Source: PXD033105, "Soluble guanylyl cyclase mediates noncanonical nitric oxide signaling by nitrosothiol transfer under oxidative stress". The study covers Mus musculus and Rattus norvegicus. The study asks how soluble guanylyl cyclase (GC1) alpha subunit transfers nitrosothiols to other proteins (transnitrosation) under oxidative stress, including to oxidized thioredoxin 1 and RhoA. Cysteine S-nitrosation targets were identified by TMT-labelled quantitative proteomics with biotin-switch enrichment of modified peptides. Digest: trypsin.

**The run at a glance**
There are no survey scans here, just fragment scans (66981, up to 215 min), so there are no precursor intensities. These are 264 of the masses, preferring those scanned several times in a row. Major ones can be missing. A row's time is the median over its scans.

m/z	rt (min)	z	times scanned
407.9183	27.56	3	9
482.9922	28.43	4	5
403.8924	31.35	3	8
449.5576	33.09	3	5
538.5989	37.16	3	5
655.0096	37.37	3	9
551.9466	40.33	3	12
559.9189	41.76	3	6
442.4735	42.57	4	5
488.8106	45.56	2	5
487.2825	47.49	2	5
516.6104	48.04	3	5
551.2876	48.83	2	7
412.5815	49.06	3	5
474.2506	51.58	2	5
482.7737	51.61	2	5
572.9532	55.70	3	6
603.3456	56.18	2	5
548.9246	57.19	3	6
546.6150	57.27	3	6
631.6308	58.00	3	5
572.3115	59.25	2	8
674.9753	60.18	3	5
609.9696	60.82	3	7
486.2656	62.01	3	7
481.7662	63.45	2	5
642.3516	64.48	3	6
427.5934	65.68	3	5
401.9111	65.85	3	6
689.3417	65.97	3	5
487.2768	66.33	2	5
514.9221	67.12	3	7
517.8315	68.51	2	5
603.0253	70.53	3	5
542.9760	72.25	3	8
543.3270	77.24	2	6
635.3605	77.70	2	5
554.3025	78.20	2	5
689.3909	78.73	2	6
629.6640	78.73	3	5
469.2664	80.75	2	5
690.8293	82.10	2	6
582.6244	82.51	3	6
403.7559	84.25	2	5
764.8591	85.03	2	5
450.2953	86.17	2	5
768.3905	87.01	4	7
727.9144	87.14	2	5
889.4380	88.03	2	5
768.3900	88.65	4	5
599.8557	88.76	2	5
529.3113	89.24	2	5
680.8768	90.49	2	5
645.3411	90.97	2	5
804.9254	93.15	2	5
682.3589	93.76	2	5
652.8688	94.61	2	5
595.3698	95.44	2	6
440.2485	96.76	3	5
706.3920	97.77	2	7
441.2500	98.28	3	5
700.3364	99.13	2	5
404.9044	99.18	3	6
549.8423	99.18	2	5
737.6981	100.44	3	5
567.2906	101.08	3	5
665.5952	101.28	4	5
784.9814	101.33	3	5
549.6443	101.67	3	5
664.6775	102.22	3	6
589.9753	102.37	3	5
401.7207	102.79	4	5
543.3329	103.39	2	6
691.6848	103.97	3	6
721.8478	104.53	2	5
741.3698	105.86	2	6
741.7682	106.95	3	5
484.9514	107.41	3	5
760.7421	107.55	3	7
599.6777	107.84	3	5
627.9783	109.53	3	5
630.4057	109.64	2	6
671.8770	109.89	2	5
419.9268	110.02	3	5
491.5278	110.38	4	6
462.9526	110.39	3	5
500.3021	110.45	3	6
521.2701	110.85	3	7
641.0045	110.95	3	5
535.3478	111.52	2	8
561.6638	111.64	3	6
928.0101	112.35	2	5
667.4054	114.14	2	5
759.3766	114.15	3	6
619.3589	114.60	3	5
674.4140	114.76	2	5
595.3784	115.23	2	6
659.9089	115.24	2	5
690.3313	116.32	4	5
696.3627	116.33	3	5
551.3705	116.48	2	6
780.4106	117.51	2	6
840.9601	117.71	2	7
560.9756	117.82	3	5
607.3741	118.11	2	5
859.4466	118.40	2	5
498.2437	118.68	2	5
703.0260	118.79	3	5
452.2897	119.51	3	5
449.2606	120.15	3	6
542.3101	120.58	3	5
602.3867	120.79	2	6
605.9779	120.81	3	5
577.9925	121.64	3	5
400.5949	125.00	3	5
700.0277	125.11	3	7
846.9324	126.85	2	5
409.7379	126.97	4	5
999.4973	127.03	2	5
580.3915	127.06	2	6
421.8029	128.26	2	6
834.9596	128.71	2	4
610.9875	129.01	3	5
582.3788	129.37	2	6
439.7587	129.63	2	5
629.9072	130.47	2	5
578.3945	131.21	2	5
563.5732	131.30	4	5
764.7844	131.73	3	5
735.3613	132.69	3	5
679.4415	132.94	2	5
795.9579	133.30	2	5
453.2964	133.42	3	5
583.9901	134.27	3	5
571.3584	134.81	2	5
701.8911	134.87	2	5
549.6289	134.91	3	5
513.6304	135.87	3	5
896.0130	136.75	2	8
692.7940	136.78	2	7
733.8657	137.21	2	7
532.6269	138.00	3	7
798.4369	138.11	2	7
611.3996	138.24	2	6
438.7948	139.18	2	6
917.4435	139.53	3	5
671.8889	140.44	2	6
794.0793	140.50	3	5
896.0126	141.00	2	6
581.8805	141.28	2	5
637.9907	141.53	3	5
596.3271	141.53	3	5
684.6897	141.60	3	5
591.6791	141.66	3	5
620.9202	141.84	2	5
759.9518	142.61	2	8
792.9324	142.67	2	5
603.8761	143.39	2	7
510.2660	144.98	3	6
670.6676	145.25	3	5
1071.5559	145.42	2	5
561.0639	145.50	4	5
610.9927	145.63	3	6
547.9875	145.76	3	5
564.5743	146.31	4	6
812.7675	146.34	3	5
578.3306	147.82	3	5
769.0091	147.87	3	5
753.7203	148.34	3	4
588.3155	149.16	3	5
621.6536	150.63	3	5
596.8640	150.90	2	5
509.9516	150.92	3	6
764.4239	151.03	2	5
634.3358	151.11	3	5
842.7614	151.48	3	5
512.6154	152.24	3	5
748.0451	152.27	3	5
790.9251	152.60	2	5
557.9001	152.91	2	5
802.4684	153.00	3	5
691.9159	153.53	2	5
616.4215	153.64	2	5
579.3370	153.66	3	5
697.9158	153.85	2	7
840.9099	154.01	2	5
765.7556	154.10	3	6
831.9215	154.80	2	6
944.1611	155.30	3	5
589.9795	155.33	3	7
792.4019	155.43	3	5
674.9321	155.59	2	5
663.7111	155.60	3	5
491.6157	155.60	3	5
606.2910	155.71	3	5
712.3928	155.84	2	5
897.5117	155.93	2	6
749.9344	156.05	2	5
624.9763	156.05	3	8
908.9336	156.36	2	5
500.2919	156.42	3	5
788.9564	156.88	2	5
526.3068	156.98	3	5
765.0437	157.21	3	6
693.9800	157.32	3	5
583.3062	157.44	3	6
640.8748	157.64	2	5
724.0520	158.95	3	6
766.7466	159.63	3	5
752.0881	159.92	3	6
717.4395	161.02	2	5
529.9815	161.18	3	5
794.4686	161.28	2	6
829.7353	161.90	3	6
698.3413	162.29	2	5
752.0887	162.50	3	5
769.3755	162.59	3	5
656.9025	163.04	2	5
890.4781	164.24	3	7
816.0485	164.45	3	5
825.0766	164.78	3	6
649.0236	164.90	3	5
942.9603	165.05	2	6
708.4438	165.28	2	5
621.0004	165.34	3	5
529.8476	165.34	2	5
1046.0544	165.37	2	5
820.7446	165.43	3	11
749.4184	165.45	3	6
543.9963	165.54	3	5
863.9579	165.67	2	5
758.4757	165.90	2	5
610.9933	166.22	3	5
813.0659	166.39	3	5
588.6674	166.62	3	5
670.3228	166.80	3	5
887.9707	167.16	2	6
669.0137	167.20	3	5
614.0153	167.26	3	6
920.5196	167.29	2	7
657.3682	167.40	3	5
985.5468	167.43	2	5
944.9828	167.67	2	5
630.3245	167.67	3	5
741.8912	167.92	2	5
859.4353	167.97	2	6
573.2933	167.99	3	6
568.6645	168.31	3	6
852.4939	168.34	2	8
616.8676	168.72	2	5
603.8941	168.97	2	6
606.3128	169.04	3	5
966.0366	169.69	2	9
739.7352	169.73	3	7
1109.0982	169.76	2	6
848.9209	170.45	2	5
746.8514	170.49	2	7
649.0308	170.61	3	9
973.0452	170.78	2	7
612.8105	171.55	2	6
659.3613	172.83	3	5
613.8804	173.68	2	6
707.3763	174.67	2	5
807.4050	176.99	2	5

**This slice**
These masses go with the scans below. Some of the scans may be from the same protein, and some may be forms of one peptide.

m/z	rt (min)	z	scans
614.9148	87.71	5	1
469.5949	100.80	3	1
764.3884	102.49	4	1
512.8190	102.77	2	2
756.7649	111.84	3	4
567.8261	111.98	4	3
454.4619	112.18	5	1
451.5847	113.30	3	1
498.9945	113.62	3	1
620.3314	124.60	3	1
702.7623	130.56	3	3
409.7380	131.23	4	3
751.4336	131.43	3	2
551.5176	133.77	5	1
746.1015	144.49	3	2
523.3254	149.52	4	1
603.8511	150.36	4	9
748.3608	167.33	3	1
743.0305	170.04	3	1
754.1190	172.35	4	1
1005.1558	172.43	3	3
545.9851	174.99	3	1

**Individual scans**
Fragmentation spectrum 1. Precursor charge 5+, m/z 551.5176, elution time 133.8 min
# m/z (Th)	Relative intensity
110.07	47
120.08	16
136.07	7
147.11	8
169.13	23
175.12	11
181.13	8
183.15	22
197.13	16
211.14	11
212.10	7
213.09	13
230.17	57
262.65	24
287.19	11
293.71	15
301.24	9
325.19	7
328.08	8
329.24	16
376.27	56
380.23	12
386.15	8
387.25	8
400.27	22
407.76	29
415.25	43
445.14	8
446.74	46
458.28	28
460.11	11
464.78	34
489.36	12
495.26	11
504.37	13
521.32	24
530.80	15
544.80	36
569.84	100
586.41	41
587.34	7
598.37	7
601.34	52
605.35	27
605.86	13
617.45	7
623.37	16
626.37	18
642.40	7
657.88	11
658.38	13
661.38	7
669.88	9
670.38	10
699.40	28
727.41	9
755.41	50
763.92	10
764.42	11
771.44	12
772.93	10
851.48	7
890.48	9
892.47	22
Peptide candidates: {"[+229.1629]-VAPEEHPVLLTEAPLNPK[+229.1629]ANR": "99%"}
From: Actin, cytoplasmic 1 (Actb, P60711, Rattus norvegicus) (or a close relative)
Peak assignments: 569.84 y8 2+ | 230.17 whole tag | 601.34 b9 2+ | 755.41 b5 | 110.07 immonium H | 446.74 b6 2+ | 544.80 b8 2+ | 464.78 y6 2+ | 407.76 y5 2+ | 699.40 b11-H2O 2+ | 521.32 y7 2+ | 169.13 int. PV-CO | 400.27 b2 | 183.15 int. PL-CO | 892.47 b6 | 626.37 b4 | 329.24 b1 | 197.13 int. PV | 658.38 b10 2+ 13C | 380.23 y8 3+ | 657.88 b10 2+ | 764.42 b12-H2O 2+ 13C | 495.26 b7 2+ | 211.14 int. PL | 175.12 y1 | 670.38 y10 2+ 13C | 763.92 b12-H2O 2+ | 772.93 b12 2+ | 669.88 y10 2+ | 727.41 a5 | 301.24 a1 | 212.10 int. NP | 598.37 a4 | 325.19 int. PLN

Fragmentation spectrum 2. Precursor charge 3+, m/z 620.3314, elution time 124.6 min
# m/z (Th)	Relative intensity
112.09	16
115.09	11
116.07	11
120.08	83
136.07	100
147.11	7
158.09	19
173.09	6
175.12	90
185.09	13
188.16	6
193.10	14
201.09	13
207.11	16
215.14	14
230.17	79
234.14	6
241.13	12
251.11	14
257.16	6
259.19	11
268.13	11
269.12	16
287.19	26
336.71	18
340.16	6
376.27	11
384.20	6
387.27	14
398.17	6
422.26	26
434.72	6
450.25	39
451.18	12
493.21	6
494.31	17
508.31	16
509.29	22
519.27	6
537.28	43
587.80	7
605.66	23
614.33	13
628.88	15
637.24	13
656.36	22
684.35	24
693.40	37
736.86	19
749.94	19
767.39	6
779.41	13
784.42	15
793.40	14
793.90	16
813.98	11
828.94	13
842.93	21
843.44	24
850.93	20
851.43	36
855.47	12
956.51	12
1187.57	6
Peptide candidates: {"[+229.1629]-GYSFTTTAEREIVR": "99%"}
From: Actin, cytoplasmic 1 (Actb, P60711, Rattus norvegicus) (or a close relative)
Peak assignments: 136.07 immonium Y | 175.12 y1 | 120.08 immonium F | 230.17 whole tag | 537.28 b3 | 450.25 b2 | 287.19 b1 | 422.26 a2 | 684.35 b4 | 843.44 b13 2+ 13C | 509.29 a3 | 656.36 a4 | 842.93 b13 2+ | 736.86 b11 2+ | 158.09 y1-NH3 | 336.71 y5 2+ | 112.09 immonium R-NH3 | 793.90 b12 2+ 13C | 784.42 y6-NH3 | 387.27 y3 | 793.40 b12 2+ | 614.33 prec-H2O 3+ | 201.09 int. AE | 855.47 y7-NH3 | 956.51 y8-NH3 | 259.19 a1 | 519.27 b3-H2O | 257.16 y2-NH3 | 767.39 b5-H2O | 1187.57 b9 | 173.09 int. TA

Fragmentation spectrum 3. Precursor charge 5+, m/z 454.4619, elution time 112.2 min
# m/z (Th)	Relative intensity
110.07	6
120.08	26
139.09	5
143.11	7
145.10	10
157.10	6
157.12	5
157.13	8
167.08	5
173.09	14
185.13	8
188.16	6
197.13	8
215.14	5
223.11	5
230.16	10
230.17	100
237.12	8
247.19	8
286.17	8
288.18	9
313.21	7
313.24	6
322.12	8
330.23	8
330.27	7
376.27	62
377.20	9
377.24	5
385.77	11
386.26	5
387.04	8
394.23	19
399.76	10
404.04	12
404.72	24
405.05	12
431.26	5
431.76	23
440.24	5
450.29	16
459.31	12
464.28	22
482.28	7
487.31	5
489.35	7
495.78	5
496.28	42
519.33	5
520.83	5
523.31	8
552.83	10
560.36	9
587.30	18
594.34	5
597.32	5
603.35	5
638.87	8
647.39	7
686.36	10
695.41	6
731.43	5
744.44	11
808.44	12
Peptide candidates: {"[+229.1629]-M[+15.9949]QK[+229.1629]EITALAPSTM[+15.9949]K[+229.1629]": "99%"}
From: Actin, cytoplasmic 1 (Actb, P60711, Rattus norvegicus) (or a close relative)
Peak assignments: 230.17 whole tag | 376.27 y1 | 496.28 b4 2+ | 404.72 y5 2+ | 431.76 b3 2+ | 459.31 y2-CH4SO | 808.44 y5 | 744.44 y5-CH4SO | 552.83 b5 2+ | 560.36 y3-CH4SO | 377.20 b1 | 638.87 b7 2+ | 286.17 int. ITA | 523.31 y2 | 647.39 y4-CH4SO | 695.41 b8 2+ | 440.24 y6 2+ | 603.35 b6 2+ | 594.34 b6-H2O 2+

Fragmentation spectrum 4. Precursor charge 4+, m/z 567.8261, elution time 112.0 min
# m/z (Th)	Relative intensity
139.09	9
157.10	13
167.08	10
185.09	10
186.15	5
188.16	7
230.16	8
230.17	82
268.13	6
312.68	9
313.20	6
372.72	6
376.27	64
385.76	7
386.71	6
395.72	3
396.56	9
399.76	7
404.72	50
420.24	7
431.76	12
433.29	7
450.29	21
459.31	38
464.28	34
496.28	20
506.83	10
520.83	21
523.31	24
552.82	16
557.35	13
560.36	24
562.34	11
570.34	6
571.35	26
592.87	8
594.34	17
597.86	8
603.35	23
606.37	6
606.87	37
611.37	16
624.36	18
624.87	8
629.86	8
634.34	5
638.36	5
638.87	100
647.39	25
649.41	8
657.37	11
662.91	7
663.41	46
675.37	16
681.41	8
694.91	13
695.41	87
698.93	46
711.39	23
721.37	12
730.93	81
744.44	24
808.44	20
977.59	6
The same neutral mass as scan 3, at another charge and at about the same time. Recurring here: scan 3's b5 2+, b6 2+, b7 2+, b8 2+, y1, y2, y5 and y5 2+.
Peptide candidates: {"[+229.1629]-M[+15.9949]QK[+229.1629]EITALAPSTM[+15.9949]K[+229.1629]": "99%"}
From: Actin, cytoplasmic 1 (Actb, P60711, Rattus norvegicus) (or a close relative)
Peak assignments: 638.87 b7 2+ | 695.41 b8 2+ | 230.17 whole tag | 730.93 b9 2+ | 376.27 y1 | 404.72 y5 2+ | 459.31 y2-CH4SO | 647.39 y4-CH4SO | 744.44 y5-CH4SO | 523.31 y2 | 560.36 y3-CH4SO | 603.35 b6 2+ | 711.39 y4 | 496.28 b4 2+ | 808.44 y5 | 624.36 y3 | 594.34 b6-H2O 2+ | 552.82 b5 2+ | 157.10 int. PS-CO | 431.76 b3 2+ | 185.09 int. PS | 167.08 int. PS-H2O | 312.68 y3 2+ | 629.86 b7-H2O 2+ | 372.72 y5-CH4SO 2+ | 395.72 y5-H2O 2+

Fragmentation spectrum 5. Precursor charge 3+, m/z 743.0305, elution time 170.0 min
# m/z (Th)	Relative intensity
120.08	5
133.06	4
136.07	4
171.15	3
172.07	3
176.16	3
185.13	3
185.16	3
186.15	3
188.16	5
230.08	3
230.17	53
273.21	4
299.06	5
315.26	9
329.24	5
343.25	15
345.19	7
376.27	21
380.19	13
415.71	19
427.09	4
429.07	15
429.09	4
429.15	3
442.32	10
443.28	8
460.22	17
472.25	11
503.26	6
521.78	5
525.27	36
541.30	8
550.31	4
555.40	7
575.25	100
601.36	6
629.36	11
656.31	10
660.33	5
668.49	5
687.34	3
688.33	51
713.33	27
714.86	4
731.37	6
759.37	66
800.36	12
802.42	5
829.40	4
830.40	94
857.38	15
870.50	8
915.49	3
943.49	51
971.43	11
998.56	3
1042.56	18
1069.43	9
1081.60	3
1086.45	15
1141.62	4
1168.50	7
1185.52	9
Peptide candidates: {"[+229.1629]-DDDIAALVVDNGSGMC[+45.9877]K[+229.1629]": "99%"}
From: Actin, cytoplasmic 1 (Actb, P60711, Rattus norvegicus)
Peak assignments: 575.25 b3 | 830.40 b6 | 759.37 b5 | 230.17 whole tag | 688.33 b4 | 943.49 b7 | 525.27 y2 | 713.33 y4 | 376.27 y1 | 1042.56 b8 | 460.22 b2 | 857.38 y6 | 1086.45 y8 | 800.36 y5 | 971.43 y7 | 656.31 y3 | 1185.52 y9 | 1069.43 y8-NH3 | 345.19 b1 | 1168.50 y9-NH3 | 731.37 a5 | 660.33 a4 | 1141.62 b9 | 230.08 int. DN | 915.49 a7 | 185.13 int. IA | 172.07 int. NG

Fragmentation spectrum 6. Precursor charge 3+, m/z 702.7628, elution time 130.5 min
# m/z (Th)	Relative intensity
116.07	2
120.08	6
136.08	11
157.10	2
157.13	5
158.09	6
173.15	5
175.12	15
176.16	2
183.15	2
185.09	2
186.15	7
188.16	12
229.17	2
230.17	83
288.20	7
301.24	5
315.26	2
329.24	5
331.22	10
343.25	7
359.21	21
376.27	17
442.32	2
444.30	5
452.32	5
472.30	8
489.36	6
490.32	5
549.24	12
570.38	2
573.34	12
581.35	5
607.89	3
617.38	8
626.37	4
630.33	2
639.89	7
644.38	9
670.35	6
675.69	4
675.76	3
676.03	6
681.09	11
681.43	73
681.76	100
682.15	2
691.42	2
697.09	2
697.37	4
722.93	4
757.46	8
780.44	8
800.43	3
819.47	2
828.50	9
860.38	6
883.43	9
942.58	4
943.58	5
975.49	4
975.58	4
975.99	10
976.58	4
Peptide candidates: {"[+229.1629]-EITALAPSTM[+15.9949]K[+229.1629]IK[+229.1629]": "99%"}
From: Actin, cytoplasmic 1 (Actb, P60711, Rattus norvegicus) (or a close relative)
Peak assignments: 681.76 prec-CH4SO 3+ 13C | 230.17 whole tag | 681.43 prec-CH4SO 3+ | 359.21 b1 | 376.27 y1 | 573.34 b3 | 331.22 a1 | 828.50 b6 | 644.38 b4 | 757.46 b5 | 472.30 b2 | 639.89 y7 2+ | 489.36 y2 | 444.30 a2 | 626.37 b4-H2O | 607.89 y7-CH4SO 2+ | 697.09 prec-NH3 3+

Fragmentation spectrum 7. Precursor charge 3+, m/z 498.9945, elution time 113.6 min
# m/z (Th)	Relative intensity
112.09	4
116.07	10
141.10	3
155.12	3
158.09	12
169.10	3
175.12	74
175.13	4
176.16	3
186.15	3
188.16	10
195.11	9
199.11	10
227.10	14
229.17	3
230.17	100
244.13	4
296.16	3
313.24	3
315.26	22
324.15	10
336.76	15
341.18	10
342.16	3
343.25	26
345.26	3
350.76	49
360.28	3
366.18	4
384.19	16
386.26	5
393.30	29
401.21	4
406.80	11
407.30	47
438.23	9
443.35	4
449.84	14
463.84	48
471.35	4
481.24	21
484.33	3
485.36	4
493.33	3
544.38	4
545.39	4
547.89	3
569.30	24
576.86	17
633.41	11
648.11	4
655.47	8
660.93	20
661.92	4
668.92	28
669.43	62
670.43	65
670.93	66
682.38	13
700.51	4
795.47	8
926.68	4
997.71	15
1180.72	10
Peptide candidates: {"[+229.1629]-IK[+229.1629]IIAPPER": "99%"}
From: Actin, cytoplasmic 1 (Actb, P60711, Rattus norvegicus) (or a close relative)
Peak assignments: 230.17 whole tag | 175.12 y1 | 350.76 b2 2+ | 463.84 b4 2+ | 407.30 b3 2+ | 343.25 b1 | 569.30 y5 | 315.26 a1 | 481.24 y4-NH3 | 660.93 b8 2+ | 576.86 y8 2+ | 384.19 y3-NH3 | 997.71 b5 | 227.10 int. PE | 682.38 y6 | 158.09 y1-NH3 | 199.11 int. PE-CO | 324.15 int. PPE | 195.11 int. PP | 655.47 int. K[+229.1629]IIA | 795.47 y7 | 700.51 b2 | 401.21 y3 | 443.35 int. K[+229.1629]I-CO | 471.35 int. K[+229.1629]I | 112.09 immonium R-NH3 | 926.68 b4 | 547.89 b6 2+ | 141.10 int. AP-CO | 169.10 int. AP

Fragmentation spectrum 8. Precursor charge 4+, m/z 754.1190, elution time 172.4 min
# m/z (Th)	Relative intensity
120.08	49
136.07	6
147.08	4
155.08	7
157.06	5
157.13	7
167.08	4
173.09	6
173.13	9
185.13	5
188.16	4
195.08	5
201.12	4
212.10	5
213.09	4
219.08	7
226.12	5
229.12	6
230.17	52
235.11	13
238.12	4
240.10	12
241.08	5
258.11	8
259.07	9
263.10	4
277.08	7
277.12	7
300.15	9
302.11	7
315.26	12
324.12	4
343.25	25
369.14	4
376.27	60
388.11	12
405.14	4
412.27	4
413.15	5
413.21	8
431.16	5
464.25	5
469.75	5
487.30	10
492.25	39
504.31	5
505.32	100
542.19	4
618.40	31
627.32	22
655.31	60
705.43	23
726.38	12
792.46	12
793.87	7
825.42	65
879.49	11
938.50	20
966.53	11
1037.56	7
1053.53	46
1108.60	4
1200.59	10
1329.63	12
Peptide candidates: {"[+229.1629]-LC[+45.9877]YVALDFEQEM[+15.9949]ATAASSSSLEK[+229.1629]": "99%"}
From: Actin, cytoplasmic 1 (Actb, P60711, Rattus norvegicus) (or a close relative)
Peak assignments: 505.32 y2 | 825.42 b5 | 376.27 y1 | 655.31 b3 | 230.17 whole tag | 120.08 immonium F | 1053.53 b7 | 492.25 b2 | 618.40 y3 | 343.25 b1 | 705.43 y4 | 627.32 a3 | 938.50 b6 | 235.11 int. DF-CO | 240.10 int. EQ-H2O | 315.26 a1 | 792.46 y5 | 1329.63 b9 | 966.53 y7 | 879.49 y6 | 487.30 y2-H2O | 1200.59 b8 | 300.15 int. ALD | 173.13 int. SL-CO | 259.07 int. EM[+15.9949]-H2O | 258.11 int. EQ | 157.13 int. AL-CO | 219.08 int. M[+15.9949]A | 277.12 int. FE | 277.08 int. EM[+15.9949] | 1037.56 y8 | 155.08 int. AT-H2O | 136.07 immonium Y | 229.12 int. LD | 173.09 int. AT | 464.25 a2 | 185.13 int. AL | 263.10 int. DF | 201.12 int. SL | 1108.60 y9 | 405.14 int. QEM[+15.9949]

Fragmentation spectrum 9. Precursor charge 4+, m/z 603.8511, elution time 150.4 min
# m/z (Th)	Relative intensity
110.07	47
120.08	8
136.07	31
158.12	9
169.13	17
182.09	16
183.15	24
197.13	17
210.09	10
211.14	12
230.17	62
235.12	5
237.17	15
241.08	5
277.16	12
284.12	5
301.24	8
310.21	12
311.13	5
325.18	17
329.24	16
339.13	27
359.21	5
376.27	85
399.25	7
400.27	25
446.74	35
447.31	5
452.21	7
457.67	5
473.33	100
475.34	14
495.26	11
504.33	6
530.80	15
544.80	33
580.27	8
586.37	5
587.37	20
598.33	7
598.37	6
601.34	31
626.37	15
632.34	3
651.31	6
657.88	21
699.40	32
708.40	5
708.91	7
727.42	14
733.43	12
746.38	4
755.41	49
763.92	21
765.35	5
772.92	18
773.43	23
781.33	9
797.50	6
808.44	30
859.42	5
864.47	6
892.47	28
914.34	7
Compared with scan 1, the neutral mass is about 341.18 Da lighter. Shared peaks include scan 1's b5, b6, b6 2+, b7 2+, b8 2+, b9 2+, b10 2+ and b12 2+. Shifted by that mass, divided by the ion's charge: that scan's y5 2+ to 237.17 (y2 2+ here), y8 2+ to 399.25 (y5 2+ here).
Peptide candidates: {"[+229.1629]-VAPEEHPVLLTEAPLNPK[+229.1629]": "99%"}
From: Actin, cytoplasmic 1 (Actb, P60711, Rattus norvegicus) (or a close relative)
Peak assignments: 473.33 y2 | 376.27 y1 | 230.17 whole tag | 755.41 b5 | 110.07 immonium H | 446.74 b6 2+ | 544.80 b8 2+ | 699.40 b11-H2O 2+ | 601.34 b9 2+ | 808.44 b13 2+ | 892.47 b6 | 400.27 b2 | 183.15 int. PL-CO | 773.43 b12 2+ 13C | 657.88 b10 2+ | 763.92 b12-H2O 2+ | 587.37 y3 | 772.92 b12 2+ | 169.13 int. PV-CO | 325.18 int. PLN | 197.13 int. PV | 329.24 b1 | 626.37 b4 | 237.17 y2 2+ | 727.42 a5 | 211.14 int. PL | 310.21 int. PVL | 495.26 b7 2+ | 301.24 a1 | 708.91 b11 2+ 13C | 399.25 y5 2+ | 797.50 y5 | 598.37 a4 | 864.47 a6 | 235.12 int. HP | 708.40 b11 2+

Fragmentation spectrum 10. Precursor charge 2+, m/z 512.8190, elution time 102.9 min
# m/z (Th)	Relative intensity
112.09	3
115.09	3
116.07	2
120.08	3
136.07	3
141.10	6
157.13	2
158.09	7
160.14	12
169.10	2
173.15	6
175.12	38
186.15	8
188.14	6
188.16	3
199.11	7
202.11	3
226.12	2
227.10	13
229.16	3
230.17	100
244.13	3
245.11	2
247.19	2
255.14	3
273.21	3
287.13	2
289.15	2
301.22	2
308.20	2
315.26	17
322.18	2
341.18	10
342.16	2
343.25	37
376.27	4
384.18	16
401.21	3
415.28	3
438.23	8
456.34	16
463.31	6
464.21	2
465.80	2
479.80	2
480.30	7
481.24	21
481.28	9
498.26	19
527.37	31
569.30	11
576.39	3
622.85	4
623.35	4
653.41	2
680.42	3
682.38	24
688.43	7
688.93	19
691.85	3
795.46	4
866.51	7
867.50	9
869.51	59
Against scan 7, this peptide measures about 470.34 Da lighter. Shared peaks include scan 7's b1, y1, y3, y5 and y6. Shifted by that mass: scan 7's b4 to 456.34 (b2 here), b5 to 527.37 (b3 here).
Peptide candidates: {"[+229.1629]-IIAPPER": "99%"}
From: Actin, cytoplasmic 1 (Actb, P60711, Rattus norvegicus) (or a close relative)
Peak assignments: 230.17 whole tag | 175.12 y1 | 343.25 b1 | 527.37 b3 | 682.38 y6 | 481.24 y4-NH3 | 498.26 y4 | 315.26 a1 | 384.18 y3-NH3 | 456.34 b2 | 569.30 y5 | 158.09 y1-NH3 | 401.21 y3 | 112.09 immonium R-NH3 | 287.13 y2-NH3

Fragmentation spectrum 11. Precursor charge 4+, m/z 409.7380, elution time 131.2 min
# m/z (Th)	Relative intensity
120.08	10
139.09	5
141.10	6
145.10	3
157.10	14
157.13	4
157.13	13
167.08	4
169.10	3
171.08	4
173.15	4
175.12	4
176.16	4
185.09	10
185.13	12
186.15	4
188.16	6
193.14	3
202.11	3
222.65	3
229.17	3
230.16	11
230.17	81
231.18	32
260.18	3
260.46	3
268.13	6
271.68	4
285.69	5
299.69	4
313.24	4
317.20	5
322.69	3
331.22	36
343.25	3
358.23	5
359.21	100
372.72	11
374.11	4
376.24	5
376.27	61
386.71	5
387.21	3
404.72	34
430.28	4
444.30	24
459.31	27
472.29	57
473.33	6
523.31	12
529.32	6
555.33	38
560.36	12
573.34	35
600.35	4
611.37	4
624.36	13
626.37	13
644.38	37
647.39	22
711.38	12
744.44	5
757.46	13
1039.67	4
Compared with scan 6, this peptide measures about 470.34 Da lighter. The peaks in common include that scan's b1, b2, b3, b4, b5 and y1. Shifted by that mass, divided by the ion's charge: scan 6's y7 2+ to 404.72 (y5 2+ here).
Peptide candidates: {"[+229.1629]-EITALAPSTM[+15.9949]K[+229.1629]": "99%"}
From: Actin, cytoplasmic 1 (Actb, P60711, Rattus norvegicus) (or a close relative)
Peak assignments: 359.21 b1 | 230.17 whole tag | 376.27 y1 | 472.29 b2 | 555.33 b3-H2O | 644.38 b4 | 331.22 a1 | 573.34 b3 | 404.72 y5 2+ | 459.31 y2-CH4SO | 444.30 a2 | 647.39 y4-CH4SO | 157.10 int. PS-CO | 757.46 b5 | 157.13 int. AL-CO | 626.37 b4-H2O | 624.36 y3 | 711.38 y4 | 185.13 int. AL | 523.31 y2 | 560.36 y3-CH4SO | 372.72 y5-CH4SO 2+ | 185.09 int. PS | 141.10 int. AP-CO | 744.44 y5-CH4SO | 167.08 int. PS-H2O | 169.10 int. AP

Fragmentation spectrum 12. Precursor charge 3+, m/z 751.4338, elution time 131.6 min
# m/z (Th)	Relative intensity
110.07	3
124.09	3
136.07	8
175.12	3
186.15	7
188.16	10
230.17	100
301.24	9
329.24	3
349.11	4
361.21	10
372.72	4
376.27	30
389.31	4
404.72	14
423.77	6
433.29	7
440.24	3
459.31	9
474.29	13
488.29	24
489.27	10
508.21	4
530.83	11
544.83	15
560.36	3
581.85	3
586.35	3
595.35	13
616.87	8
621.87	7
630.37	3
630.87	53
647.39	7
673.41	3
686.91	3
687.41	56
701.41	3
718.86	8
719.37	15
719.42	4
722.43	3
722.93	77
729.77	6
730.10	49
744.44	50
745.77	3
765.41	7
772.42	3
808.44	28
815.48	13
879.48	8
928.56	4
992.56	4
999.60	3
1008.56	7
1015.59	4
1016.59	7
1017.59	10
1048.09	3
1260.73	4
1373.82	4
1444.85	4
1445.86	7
Compared with scan 3, this peptide measures about 15.99 Da lighter. The peaks in common include scan 3's y1, y5, y5 2+ and y6 2+. Shifted by that mass, divided by the ion's charge: that scan's b1 to 361.21, b3 2+ to 423.77, b4 2+ to 488.29, b5 2+ to 544.83, b6 2+ to 595.35.
Peptide candidates: {"[+229.1629]-MQK[+229.1629]EITALAPSTM[+15.9949]K[+229.1629]": "99%"}
From: Actin, cytoplasmic 1 (Actb, P60711, Rattus norvegicus) (or a close relative)
Peak assignments: 230.17 whole tag | 722.93 b9 2+ | 687.41 b8 2+ | 630.87 b7 2+ | 744.44 y5-CH4SO | 730.10 prec-CH4SO 3+ | 376.27 y1 | 808.44 y5 | 488.29 b4 2+ | 544.83 b5 2+ | 404.72 y5 2+ | 815.48 y6-CH4SO | 595.35 b6 2+ | 361.21 b1 | 489.27 b2 | 459.31 y2-CH4SO | 879.48 y6 | 647.39 y4-CH4SO | 1445.86 b9 13C | 621.87 b7-H2O 2+ | 423.77 b3 2+ | 372.72 y5-CH4SO 2+ | 992.56 y7 | 1260.73 b7 | 1444.85 b9 | 1373.82 b8 | 928.56 y7-CH4SO | 440.24 y6 2+ | 560.36 y3-CH4SO | 586.35 b6-H2O 2+ | 999.60 y8-CH4SO

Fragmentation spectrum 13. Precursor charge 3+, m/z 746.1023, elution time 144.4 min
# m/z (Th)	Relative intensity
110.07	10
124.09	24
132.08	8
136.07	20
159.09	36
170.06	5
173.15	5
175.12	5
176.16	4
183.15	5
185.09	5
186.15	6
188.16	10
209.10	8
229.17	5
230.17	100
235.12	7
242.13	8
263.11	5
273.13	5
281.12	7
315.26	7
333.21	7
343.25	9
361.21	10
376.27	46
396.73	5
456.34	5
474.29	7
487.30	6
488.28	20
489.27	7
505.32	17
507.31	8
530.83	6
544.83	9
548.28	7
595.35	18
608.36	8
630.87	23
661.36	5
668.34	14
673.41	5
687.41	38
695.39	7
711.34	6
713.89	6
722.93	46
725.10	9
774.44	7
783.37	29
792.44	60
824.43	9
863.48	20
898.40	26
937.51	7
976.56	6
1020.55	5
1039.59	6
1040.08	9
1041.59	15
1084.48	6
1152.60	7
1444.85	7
Against scan 12, the neutral mass is about 15.99 Da lighter. Recurring here: scan 12's b4 2+, b5 2+, b6 2+, b7 2+, b8 2+, b9, b9 2+ and y1. Shifted by that mass, divided by the ion's charge: scan 12's y5 to 792.44, y5 2+ to 396.73, y6 to 863.48, y7 to 976.56.
Peptide candidates: {"[+229.1629]-MQK[+229.1629]EITALAPSTMK[+229.1629]": "99%"}
From: Actin, cytoplasmic 1 (Actb, P60711, Rattus norvegicus) (or a close relative)
Peak assignments: 230.17 whole tag | 792.44 y5 | 376.27 y1 | 722.93 b9 2+ | 687.41 b8 2+ | 630.87 b7 2+ | 863.48 y6 | 488.28 b4 2+ | 595.35 b6 2+ | 361.21 b1 | 544.83 b5 2+ | 608.36 y3 | 507.31 y2 | 1444.85 b9 | 489.27 b2 | 695.39 y4 | 333.21 a1 | 976.56 y7 | 487.30 int. K[+229.1629]E | 396.73 y5 2+ | 185.09 int. PS

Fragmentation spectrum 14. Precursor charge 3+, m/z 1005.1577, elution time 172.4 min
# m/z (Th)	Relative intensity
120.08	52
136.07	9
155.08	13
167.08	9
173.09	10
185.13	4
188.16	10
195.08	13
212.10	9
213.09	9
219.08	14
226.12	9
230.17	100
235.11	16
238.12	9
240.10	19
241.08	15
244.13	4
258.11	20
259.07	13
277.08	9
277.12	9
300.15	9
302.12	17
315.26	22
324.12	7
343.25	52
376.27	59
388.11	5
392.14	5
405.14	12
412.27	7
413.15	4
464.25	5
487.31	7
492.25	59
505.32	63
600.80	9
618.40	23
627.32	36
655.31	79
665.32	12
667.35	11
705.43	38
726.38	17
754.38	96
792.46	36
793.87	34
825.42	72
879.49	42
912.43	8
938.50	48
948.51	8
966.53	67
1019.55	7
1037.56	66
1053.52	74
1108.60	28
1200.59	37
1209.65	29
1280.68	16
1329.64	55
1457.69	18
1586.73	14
The same neutral mass as scan 8, at another charge and at about the same time. The peaks in common include scan 8's y2, y3, y4, y5, y6, y7, y8 and y9.
Peptide candidates: {"[+229.1629]-LC[+45.9877]YVALDFEQEM[+15.9949]ATAASSSSLEK[+229.1629]": "99%"}
From: Actin, cytoplasmic 1 (Actb, P60711, Rattus norvegicus) (or a close relative)
Peak assignments: 230.17 whole tag | 754.38 b4 | 655.31 b3 | 1053.52 b7 | 825.42 b5 | 966.53 y7 | 1037.56 y8 | 505.32 y2 | 376.27 y1 | 492.25 b2 | 1329.64 b9 | 120.08 immonium F | 343.25 b1 | 938.50 b6 | 879.49 y6 | 705.43 y4 | 1200.59 b8 | 627.32 a3 | 792.46 y5 | 1209.65 y10 | 1108.60 y9 | 618.40 y3 | 315.26 a1 | 258.11 int. EQ | 240.10 int. EQ-H2O | 1457.69 b10 | 726.38 a4 | 1280.68 y11 | 1586.73 b11 | 219.08 int. M[+15.9949]A | 155.08 int. AT-H2O | 259.07 int. EM[+15.9949]-H2O | 405.14 int. QEM[+15.9949] | 173.09 int. AT | 226.12 int. ATA-H2O | 300.15 int. ALD | 277.12 int. FE | 136.07 immonium Y | 277.08 int. EM[+15.9949] | 948.51 y7-H2O | 487.31 y2-H2O | 1019.55 y8-H2O | 464.25 a2 | 392.14 int. DFE | 244.13 int. ATA | 185.13 int. AL

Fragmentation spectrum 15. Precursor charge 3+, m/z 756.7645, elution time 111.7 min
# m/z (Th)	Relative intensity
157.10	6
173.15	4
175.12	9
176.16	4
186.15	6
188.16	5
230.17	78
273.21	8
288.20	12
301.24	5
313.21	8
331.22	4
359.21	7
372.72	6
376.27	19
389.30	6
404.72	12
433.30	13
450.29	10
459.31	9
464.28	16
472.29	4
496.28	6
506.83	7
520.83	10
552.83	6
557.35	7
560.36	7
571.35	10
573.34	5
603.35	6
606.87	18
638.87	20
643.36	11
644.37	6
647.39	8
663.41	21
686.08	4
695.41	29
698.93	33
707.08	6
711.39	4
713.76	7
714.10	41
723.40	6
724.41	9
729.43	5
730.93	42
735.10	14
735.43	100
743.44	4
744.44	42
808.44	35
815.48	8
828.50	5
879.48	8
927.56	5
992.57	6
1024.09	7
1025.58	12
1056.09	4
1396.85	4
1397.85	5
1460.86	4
Same neutral mass as scan 3, at another charge and at about the same time. Shared peaks include that scan's b4 2+, b5 2+, b6 2+, b7 2+, b8 2+, y1, y5 and y5 2+.
Peptide candidates: {"[+229.1629]-M[+15.9949]QK[+229.1629]EITALAPSTM[+15.9949]K[+229.1629]": "99%"}
From: Actin, cytoplasmic 1 (Actb, P60711, Rattus norvegicus) (or a close relative)
Peak assignments: 735.43 prec-CH4SO 3+ | 230.17 whole tag | 730.93 b9 2+ | 744.44 y5-CH4SO | 808.44 y5 | 695.41 b8 2+ | 638.87 b7 2+ | 376.27 y1 | 404.72 y5 2+ | 459.31 y2-CH4SO | 815.48 y6-CH4SO | 879.48 y6 | 647.39 y4-CH4SO | 560.36 y3-CH4SO | 603.35 b6 2+ | 496.28 b4 2+ | 372.72 y5-CH4SO 2+ | 552.83 b5 2+ | 927.56 b4-CH4SO | 1397.85 b9-CH4SO 13C | 1460.86 b9 | 711.39 y4 | 1396.85 b9-CH4SO

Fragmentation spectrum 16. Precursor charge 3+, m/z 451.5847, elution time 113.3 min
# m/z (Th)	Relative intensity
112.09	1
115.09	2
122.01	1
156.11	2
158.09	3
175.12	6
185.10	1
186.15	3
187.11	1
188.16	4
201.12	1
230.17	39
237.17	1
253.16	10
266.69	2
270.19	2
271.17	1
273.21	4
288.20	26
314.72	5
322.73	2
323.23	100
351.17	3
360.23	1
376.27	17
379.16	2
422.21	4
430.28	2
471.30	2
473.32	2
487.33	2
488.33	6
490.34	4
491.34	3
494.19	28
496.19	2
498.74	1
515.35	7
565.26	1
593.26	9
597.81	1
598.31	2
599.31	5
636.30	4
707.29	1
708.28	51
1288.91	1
Peptide candidates: {"[+229.1629]-C[+45.9877]DVDIRK[+229.1629]": "99%"}
From: Actin, cytoplasmic 1 (Actb, P60711, Rattus norvegicus) (or a close relative)
Peak assignments: 323.23 y3 2+ | 708.28 b4 | 230.17 whole tag | 494.19 b2 | 376.27 y1 | 593.26 b3 | 515.35 y2-NH3 | 314.72 y3-NH3 2+ | 351.17 a1 | 270.19 int. IR | 430.28 y5 2+ | 266.69 y2 2+ | 379.16 b1 | 112.09 immonium R-NH3 | 565.26 a3

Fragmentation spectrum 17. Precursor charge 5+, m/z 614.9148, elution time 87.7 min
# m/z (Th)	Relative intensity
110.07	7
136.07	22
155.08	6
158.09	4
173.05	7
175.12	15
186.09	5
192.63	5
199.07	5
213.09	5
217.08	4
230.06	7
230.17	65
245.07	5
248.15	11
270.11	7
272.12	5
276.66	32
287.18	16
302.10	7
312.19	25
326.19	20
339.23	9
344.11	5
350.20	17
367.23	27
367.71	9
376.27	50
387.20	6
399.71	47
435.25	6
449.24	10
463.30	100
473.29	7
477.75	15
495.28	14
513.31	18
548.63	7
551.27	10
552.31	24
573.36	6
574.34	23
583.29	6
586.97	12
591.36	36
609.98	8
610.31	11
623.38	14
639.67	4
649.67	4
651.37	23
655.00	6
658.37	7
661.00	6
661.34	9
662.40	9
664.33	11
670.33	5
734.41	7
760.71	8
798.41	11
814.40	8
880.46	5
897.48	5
Peptide candidates: {"[+229.1629]-HQGVM[+15.9949]VGM[+15.9949]GQK[+229.1629]DSYVGDEAQSK[+229.1629]": "99%"}
From: Actin, cytoplasmic 1 (Actb, P60711, Rattus norvegicus) (or a close relative)
Peak assignments: 463.30 y2 | 230.17 whole tag | 376.27 y1 | 399.71 b5 2+ | 591.36 y3 | 276.66 b3 2+ | 367.23 b1 | 552.31 b3 | 574.34 y3-NH3 | 651.37 b4 | 136.07 immonium Y | 326.19 b4 2+ | 287.18 y3-H2O 2+ | 477.75 b7 2+ | 495.28 b2 | 623.38 a4 | 586.97 b12 3+ | 248.15 b2 2+ | 798.41 b5 | 551.27 b8 2+ | 449.24 b6 2+ | 339.23 a1 | 662.40 y4 | 760.71 b17 3+ | 173.05 int. GD | 734.41 b5-CH4SO | 473.29 int. K[+229.1629]D | 110.07 immonium H | 658.37 int. GQK[+229.1629]D | 302.10 int. GDE | 548.63 b11 3+ | 573.36 y3-H2O | 670.33 b14 3+ | 897.48 b6 | 245.07 int. DE | 186.09 int. QG | 272.12 int. VGD | 158.09 int. QG-CO | 217.08 int. DE-CO

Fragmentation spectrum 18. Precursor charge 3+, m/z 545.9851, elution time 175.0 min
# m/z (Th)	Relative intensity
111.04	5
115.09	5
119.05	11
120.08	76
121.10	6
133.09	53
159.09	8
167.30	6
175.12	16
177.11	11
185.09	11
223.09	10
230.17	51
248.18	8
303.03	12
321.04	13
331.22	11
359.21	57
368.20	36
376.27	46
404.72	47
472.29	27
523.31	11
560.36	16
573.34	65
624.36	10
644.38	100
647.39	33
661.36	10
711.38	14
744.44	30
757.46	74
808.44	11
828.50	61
The same neutral mass as scan 11, in a different charge state, but 44 min later. Recurring here: that scan's b3, b4, b5, y1, y2, y3, y4 and y5 2+.
Peptide candidates: {"[+229.1629]-EITALAPSTM[+15.9949]K[+229.1629]": "90%"}
From: Actin, cytoplasmic 1 (Actb, P60711, Rattus norvegicus) (or a close relative)
Peak assignments: 644.38 b4 | 757.46 b5 | 573.34 b3 | 828.50 b6 | 359.21 b1 | 230.17 whole tag | 404.72 y5 2+ | 376.27 y1 | 647.39 y4-CH4SO | 744.44 y5-CH4SO | 472.29 b2 | 560.36 y3-CH4SO | 711.38 y4 | 185.09 int. PS | 808.44 y5 | 523.31 y2 | 331.22 a1 | 624.36 y3

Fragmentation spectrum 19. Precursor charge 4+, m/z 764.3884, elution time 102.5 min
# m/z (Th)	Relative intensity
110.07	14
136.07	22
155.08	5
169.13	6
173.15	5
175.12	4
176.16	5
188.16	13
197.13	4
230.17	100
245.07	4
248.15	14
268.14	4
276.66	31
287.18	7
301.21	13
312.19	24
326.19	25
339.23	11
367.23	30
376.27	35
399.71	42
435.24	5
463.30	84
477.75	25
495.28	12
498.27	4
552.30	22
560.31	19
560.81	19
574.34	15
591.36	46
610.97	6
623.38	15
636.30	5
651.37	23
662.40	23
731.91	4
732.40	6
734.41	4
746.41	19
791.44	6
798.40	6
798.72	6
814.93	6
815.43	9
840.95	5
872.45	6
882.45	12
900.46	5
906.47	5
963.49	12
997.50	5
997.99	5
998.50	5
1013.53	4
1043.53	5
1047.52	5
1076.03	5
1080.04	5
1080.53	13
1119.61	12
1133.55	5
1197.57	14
Compared with scan 17, the neutral mass is about 16.01 Da lighter. Shared peaks include scan 17's b4 2+, b5, b5 2+, b7 2+, y1, y2, y3 and y4.
Peptide candidates: {"[+229.1629]-HQGVM[+15.9949]VGMGQK[+229.1629]DSYVGDEAQSK[+229.1629]": "99%"}
From: Actin, cytoplasmic 1 (Actb, P60711, Rattus norvegicus) (or a close relative)
Peak assignments: 230.17 whole tag | 463.30 y2 | 591.36 y3 | 399.71 b5 2+ | 376.27 y1 | 276.66 b3 2+ | 367.23 b1 | 477.75 b7 2+ | 326.19 b4 2+ | 662.40 y4 | 651.37 b4 | 552.30 b3 | 136.07 immonium Y | 574.34 y3-NH3 | 623.38 a4 | 110.07 immonium H | 248.15 b2 2+ | 495.28 b2 | 963.49 y7 | 339.23 a1 | 287.18 y3-H2O 2+ | 798.40 b5 | 791.44 y5 | 906.47 y6 | 268.14 b3-NH3 2+ | 734.41 b5-CH4SO | 245.07 int. DE

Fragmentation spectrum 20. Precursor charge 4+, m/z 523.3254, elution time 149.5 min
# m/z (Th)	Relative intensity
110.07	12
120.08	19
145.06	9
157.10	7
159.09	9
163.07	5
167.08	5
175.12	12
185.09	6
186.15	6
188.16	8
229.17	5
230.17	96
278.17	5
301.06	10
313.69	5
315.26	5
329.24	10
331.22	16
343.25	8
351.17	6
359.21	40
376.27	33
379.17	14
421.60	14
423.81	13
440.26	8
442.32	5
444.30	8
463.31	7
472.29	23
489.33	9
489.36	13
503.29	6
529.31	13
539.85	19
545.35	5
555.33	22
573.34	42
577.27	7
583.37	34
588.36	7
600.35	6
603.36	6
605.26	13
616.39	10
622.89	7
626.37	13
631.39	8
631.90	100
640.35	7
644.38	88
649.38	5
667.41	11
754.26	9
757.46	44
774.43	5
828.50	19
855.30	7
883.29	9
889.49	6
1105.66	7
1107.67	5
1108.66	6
Relative to scan 6, this peptide measures about 15.99 Da lighter. Shared peaks include scan 6's b1, b2, b3, b4, b5, b6, y1 and y2. Moved by the same mass, divided by the ion's charge: that scan's y7 2+ to 631.90.
Peptide candidates: {"[+229.1629]-EITALAPSTMK[+229.1629]IK[+229.1629]": "99%"}
From: Actin, cytoplasmic 1 (Actb, P60711, Rattus norvegicus) (or a close relative)
Peak assignments: 631.90 y7 2+ | 230.17 whole tag | 644.38 b4 | 757.46 b5 | 573.34 b3 | 359.21 b1 | 583.37 y6 2+ | 376.27 y1 | 472.29 b2 | 555.33 b3-H2O | 828.50 b6 | 539.85 y5 2+ | 331.22 a1 | 421.60 y7 3+ | 423.81 y3 2+ | 626.37 b4-H2O | 489.36 y2 | 667.41 y8 2+ | 616.39 a4 | 489.33 y4 2+ | 444.30 a2 | 157.10 int. PS-CO | 622.89 y7-H2O 2+ | 185.09 int. PS | 545.35 a3 | 774.43 int. PSTMK[+229.1629] | 167.08 int. PS-H2O

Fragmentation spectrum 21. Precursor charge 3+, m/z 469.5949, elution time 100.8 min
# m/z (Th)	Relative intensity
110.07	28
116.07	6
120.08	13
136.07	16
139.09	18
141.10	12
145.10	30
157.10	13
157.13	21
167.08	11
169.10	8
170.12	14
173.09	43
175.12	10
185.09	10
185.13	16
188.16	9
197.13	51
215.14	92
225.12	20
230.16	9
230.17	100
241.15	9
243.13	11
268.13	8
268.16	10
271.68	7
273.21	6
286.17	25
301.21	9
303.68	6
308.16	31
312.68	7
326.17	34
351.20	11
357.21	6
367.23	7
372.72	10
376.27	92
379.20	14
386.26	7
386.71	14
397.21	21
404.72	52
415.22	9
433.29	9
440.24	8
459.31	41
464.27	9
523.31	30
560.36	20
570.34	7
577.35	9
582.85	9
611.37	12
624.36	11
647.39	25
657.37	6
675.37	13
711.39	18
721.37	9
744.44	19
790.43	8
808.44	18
Relative to scan 11, this peptide measures about 229.16 Da lighter. The peaks in common include that scan's y1, y2, y3, y4 and y5 2+. Moved by the same mass: scan 11's b2 to 243.13, b4 to 415.22.
Peptide candidates: {"EITALAPSTM[+15.9949]K[+229.1629]": "99%"}
From: Actin, cytoplasmic 1 (Actb, P60711, Rattus norvegicus) (or a close relative)
Peak assignments: 230.17 whole tag | 215.14 a2 | 376.27 y1 | 404.72 y5 2+ | 459.31 y2-CH4SO | 326.17 b3-H2O | 523.31 y2 | 647.39 y4-CH4SO | 286.17 int. ITA | 397.21 b4-H2O | 225.12 b2-H2O | 560.36 y3-CH4SO | 744.44 y5-CH4SO | 808.44 y5 | 711.39 y4 | 624.36 y3 | 243.13 b2 | 268.16 int. ITA-H2O | 372.72 y5-CH4SO 2+ | 415.22 b4 | 790.43 y5-H2O | 440.24 y6 2+ | 312.68 y3 2+ | 303.68 y3-H2O 2+ | 357.21 int. TALA

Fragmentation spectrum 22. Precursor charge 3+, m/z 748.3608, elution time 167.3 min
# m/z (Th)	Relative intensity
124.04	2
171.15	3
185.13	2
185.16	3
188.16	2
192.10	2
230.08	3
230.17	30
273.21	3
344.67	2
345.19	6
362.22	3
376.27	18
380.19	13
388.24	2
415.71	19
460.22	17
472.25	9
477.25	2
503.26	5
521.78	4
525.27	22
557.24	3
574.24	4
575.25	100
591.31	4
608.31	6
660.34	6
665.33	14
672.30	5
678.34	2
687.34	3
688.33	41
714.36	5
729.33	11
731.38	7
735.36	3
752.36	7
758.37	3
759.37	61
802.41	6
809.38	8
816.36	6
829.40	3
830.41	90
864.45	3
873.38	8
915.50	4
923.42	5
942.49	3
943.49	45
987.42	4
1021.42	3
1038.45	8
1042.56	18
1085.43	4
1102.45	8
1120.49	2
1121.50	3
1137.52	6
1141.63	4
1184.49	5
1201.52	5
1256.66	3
Against scan 5, the neutral mass is about 15.99 Da heavier. Recurring here: scan 5's b4, b5, b6, b7, b8, b9, y1 and y2. Moved by the same mass: that scan's y3 to 672.30, y4 to 729.33, y5 to 816.36, y6 to 873.38, y7 to 987.42.
Peptide candidates: {"[+229.1629]-DDDIAALVVDNGSGM[+15.9949]C[+45.9877]K[+229.1629]": "99%"}
From: Actin, cytoplasmic 1 (Actb, P60711, Rattus norvegicus)
Peak assignments: 575.25 b3 | 830.41 b6 | 759.37 b5 | 943.49 b7 | 688.33 b4 | 230.17 whole tag | 525.27 y2 | 1042.56 b8 | 376.27 y1 | 460.22 b2 | 665.33 y4-CH4SO | 729.33 y4 | 809.38 y6-CH4SO | 1038.45 y8-CH4SO | 1102.45 y8 | 873.38 y6 | 731.38 a5 | 752.36 y5-CH4SO | 816.36 y5 | 1137.52 y9-CH4SO | 345.19 b1 | 660.34 a4 | 608.31 y3-CH4SO | 802.41 a6 | 923.42 y7-CH4SO | 1201.52 y9 | 672.30 y3 | 1184.49 y9-NH3 | 987.42 y7 | 1085.43 y8-NH3 | 915.50 a7 | 1141.63 b9 | 557.24 b3-H2O | 230.08 int. DN | 1256.66 b10 | 185.13 int. IA

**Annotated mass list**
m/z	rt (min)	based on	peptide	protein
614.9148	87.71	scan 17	[+229.1629]-HQGVM[+15.9949]VGM[+15.9949]GQK[+229.1629]DSYVGDEAQSK[+229.1629]	Actb (or a close relative)
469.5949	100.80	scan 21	EITALAPSTM[+15.9949]K[+229.1629]	Actb (or a close relative)
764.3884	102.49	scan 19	[+229.1629]-HQGVM[+15.9949]VGMGQK[+229.1629]DSYVGDEAQSK[+229.1629]	Actb (or a close relative)
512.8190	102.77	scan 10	[+229.1629]-IIAPPER	Actb (or a close relative)
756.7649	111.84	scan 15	[+229.1629]-M[+15.9949]QK[+229.1629]EITALAPSTM[+15.9949]K[+229.1629]	Actb (or a close relative)
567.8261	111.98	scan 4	[+229.1629]-M[+15.9949]QK[+229.1629]EITALAPSTM[+15.9949]K[+229.1629]	Actb (or a close relative)
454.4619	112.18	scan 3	[+229.1629]-M[+15.9949]QK[+229.1629]EITALAPSTM[+15.9949]K[+229.1629]	Actb (or a close relative)
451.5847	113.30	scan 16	[+229.1629]-C[+45.9877]DVDIRK[+229.1629]	Actb (or a close relative)
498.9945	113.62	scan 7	[+229.1629]-IK[+229.1629]IIAPPER	Actb (or a close relative)
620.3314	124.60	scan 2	[+229.1629]-GYSFTTTAEREIVR	Actb (or a close relative)
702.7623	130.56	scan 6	[+229.1629]-EITALAPSTM[+15.9949]K[+229.1629]IK[+229.1629]	Actb (or a close relative)
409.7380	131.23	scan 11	[+229.1629]-EITALAPSTM[+15.9949]K[+229.1629]	Actb (or a close relative)
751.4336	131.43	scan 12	[+229.1629]-MQK[+229.1629]EITALAPSTM[+15.9949]K[+229.1629]	Actb (or a close relative)
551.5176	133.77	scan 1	[+229.1629]-VAPEEHPVLLTEAPLNPK[+229.1629]ANR	Actb (or a close relative)
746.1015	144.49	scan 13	[+229.1629]-MQK[+229.1629]EITALAPSTMK[+229.1629]	Actb (or a close relative)
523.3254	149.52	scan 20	[+229.1629]-EITALAPSTMK[+229.1629]IK[+229.1629]	Actb (or a close relative)
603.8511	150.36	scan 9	[+229.1629]-VAPEEHPVLLTEAPLNPK[+229.1629]	Actb (or a close relative)
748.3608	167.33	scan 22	[+229.1629]-DDDIAALVVDNGSGM[+15.9949]C[+45.9877]K[+229.1629]	Actb
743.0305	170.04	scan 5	[+229.1629]-DDDIAALVVDNGSGMC[+45.9877]K[+229.1629]	Actb
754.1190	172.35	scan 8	[+229.1629]-LC[+45.9877]YVALDFEQEM[+15.9949]ATAASSSSLEK[+229.1629]	Actb (or a close relative)
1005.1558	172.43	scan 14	[+229.1629]-LC[+45.9877]YVALDFEQEM[+15.9949]ATAASSSSLEK[+229.1629]	Actb (or a close relative)
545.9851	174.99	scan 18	[+229.1629]-EITALAPSTM[+15.9949]K[+229.1629]	Actb (or a close relative)

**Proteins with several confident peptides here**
- Scans 1, 2, 3, 4, 5, 6, 7, 8, 9, 10, 11, 12, 13, 14, 15, 16, 17, 18, 19, 20, 21 and 22: 12 peptides of Actin, cytoplasmic 1 (Actb, P60711, Rattus norvegicus). These scans cover residues 2-18, 40-61, 96-116, 197-210, 216-238, 285-291 and 313-335 of its 375 residues. 11 of the peptides could also come from a close relative.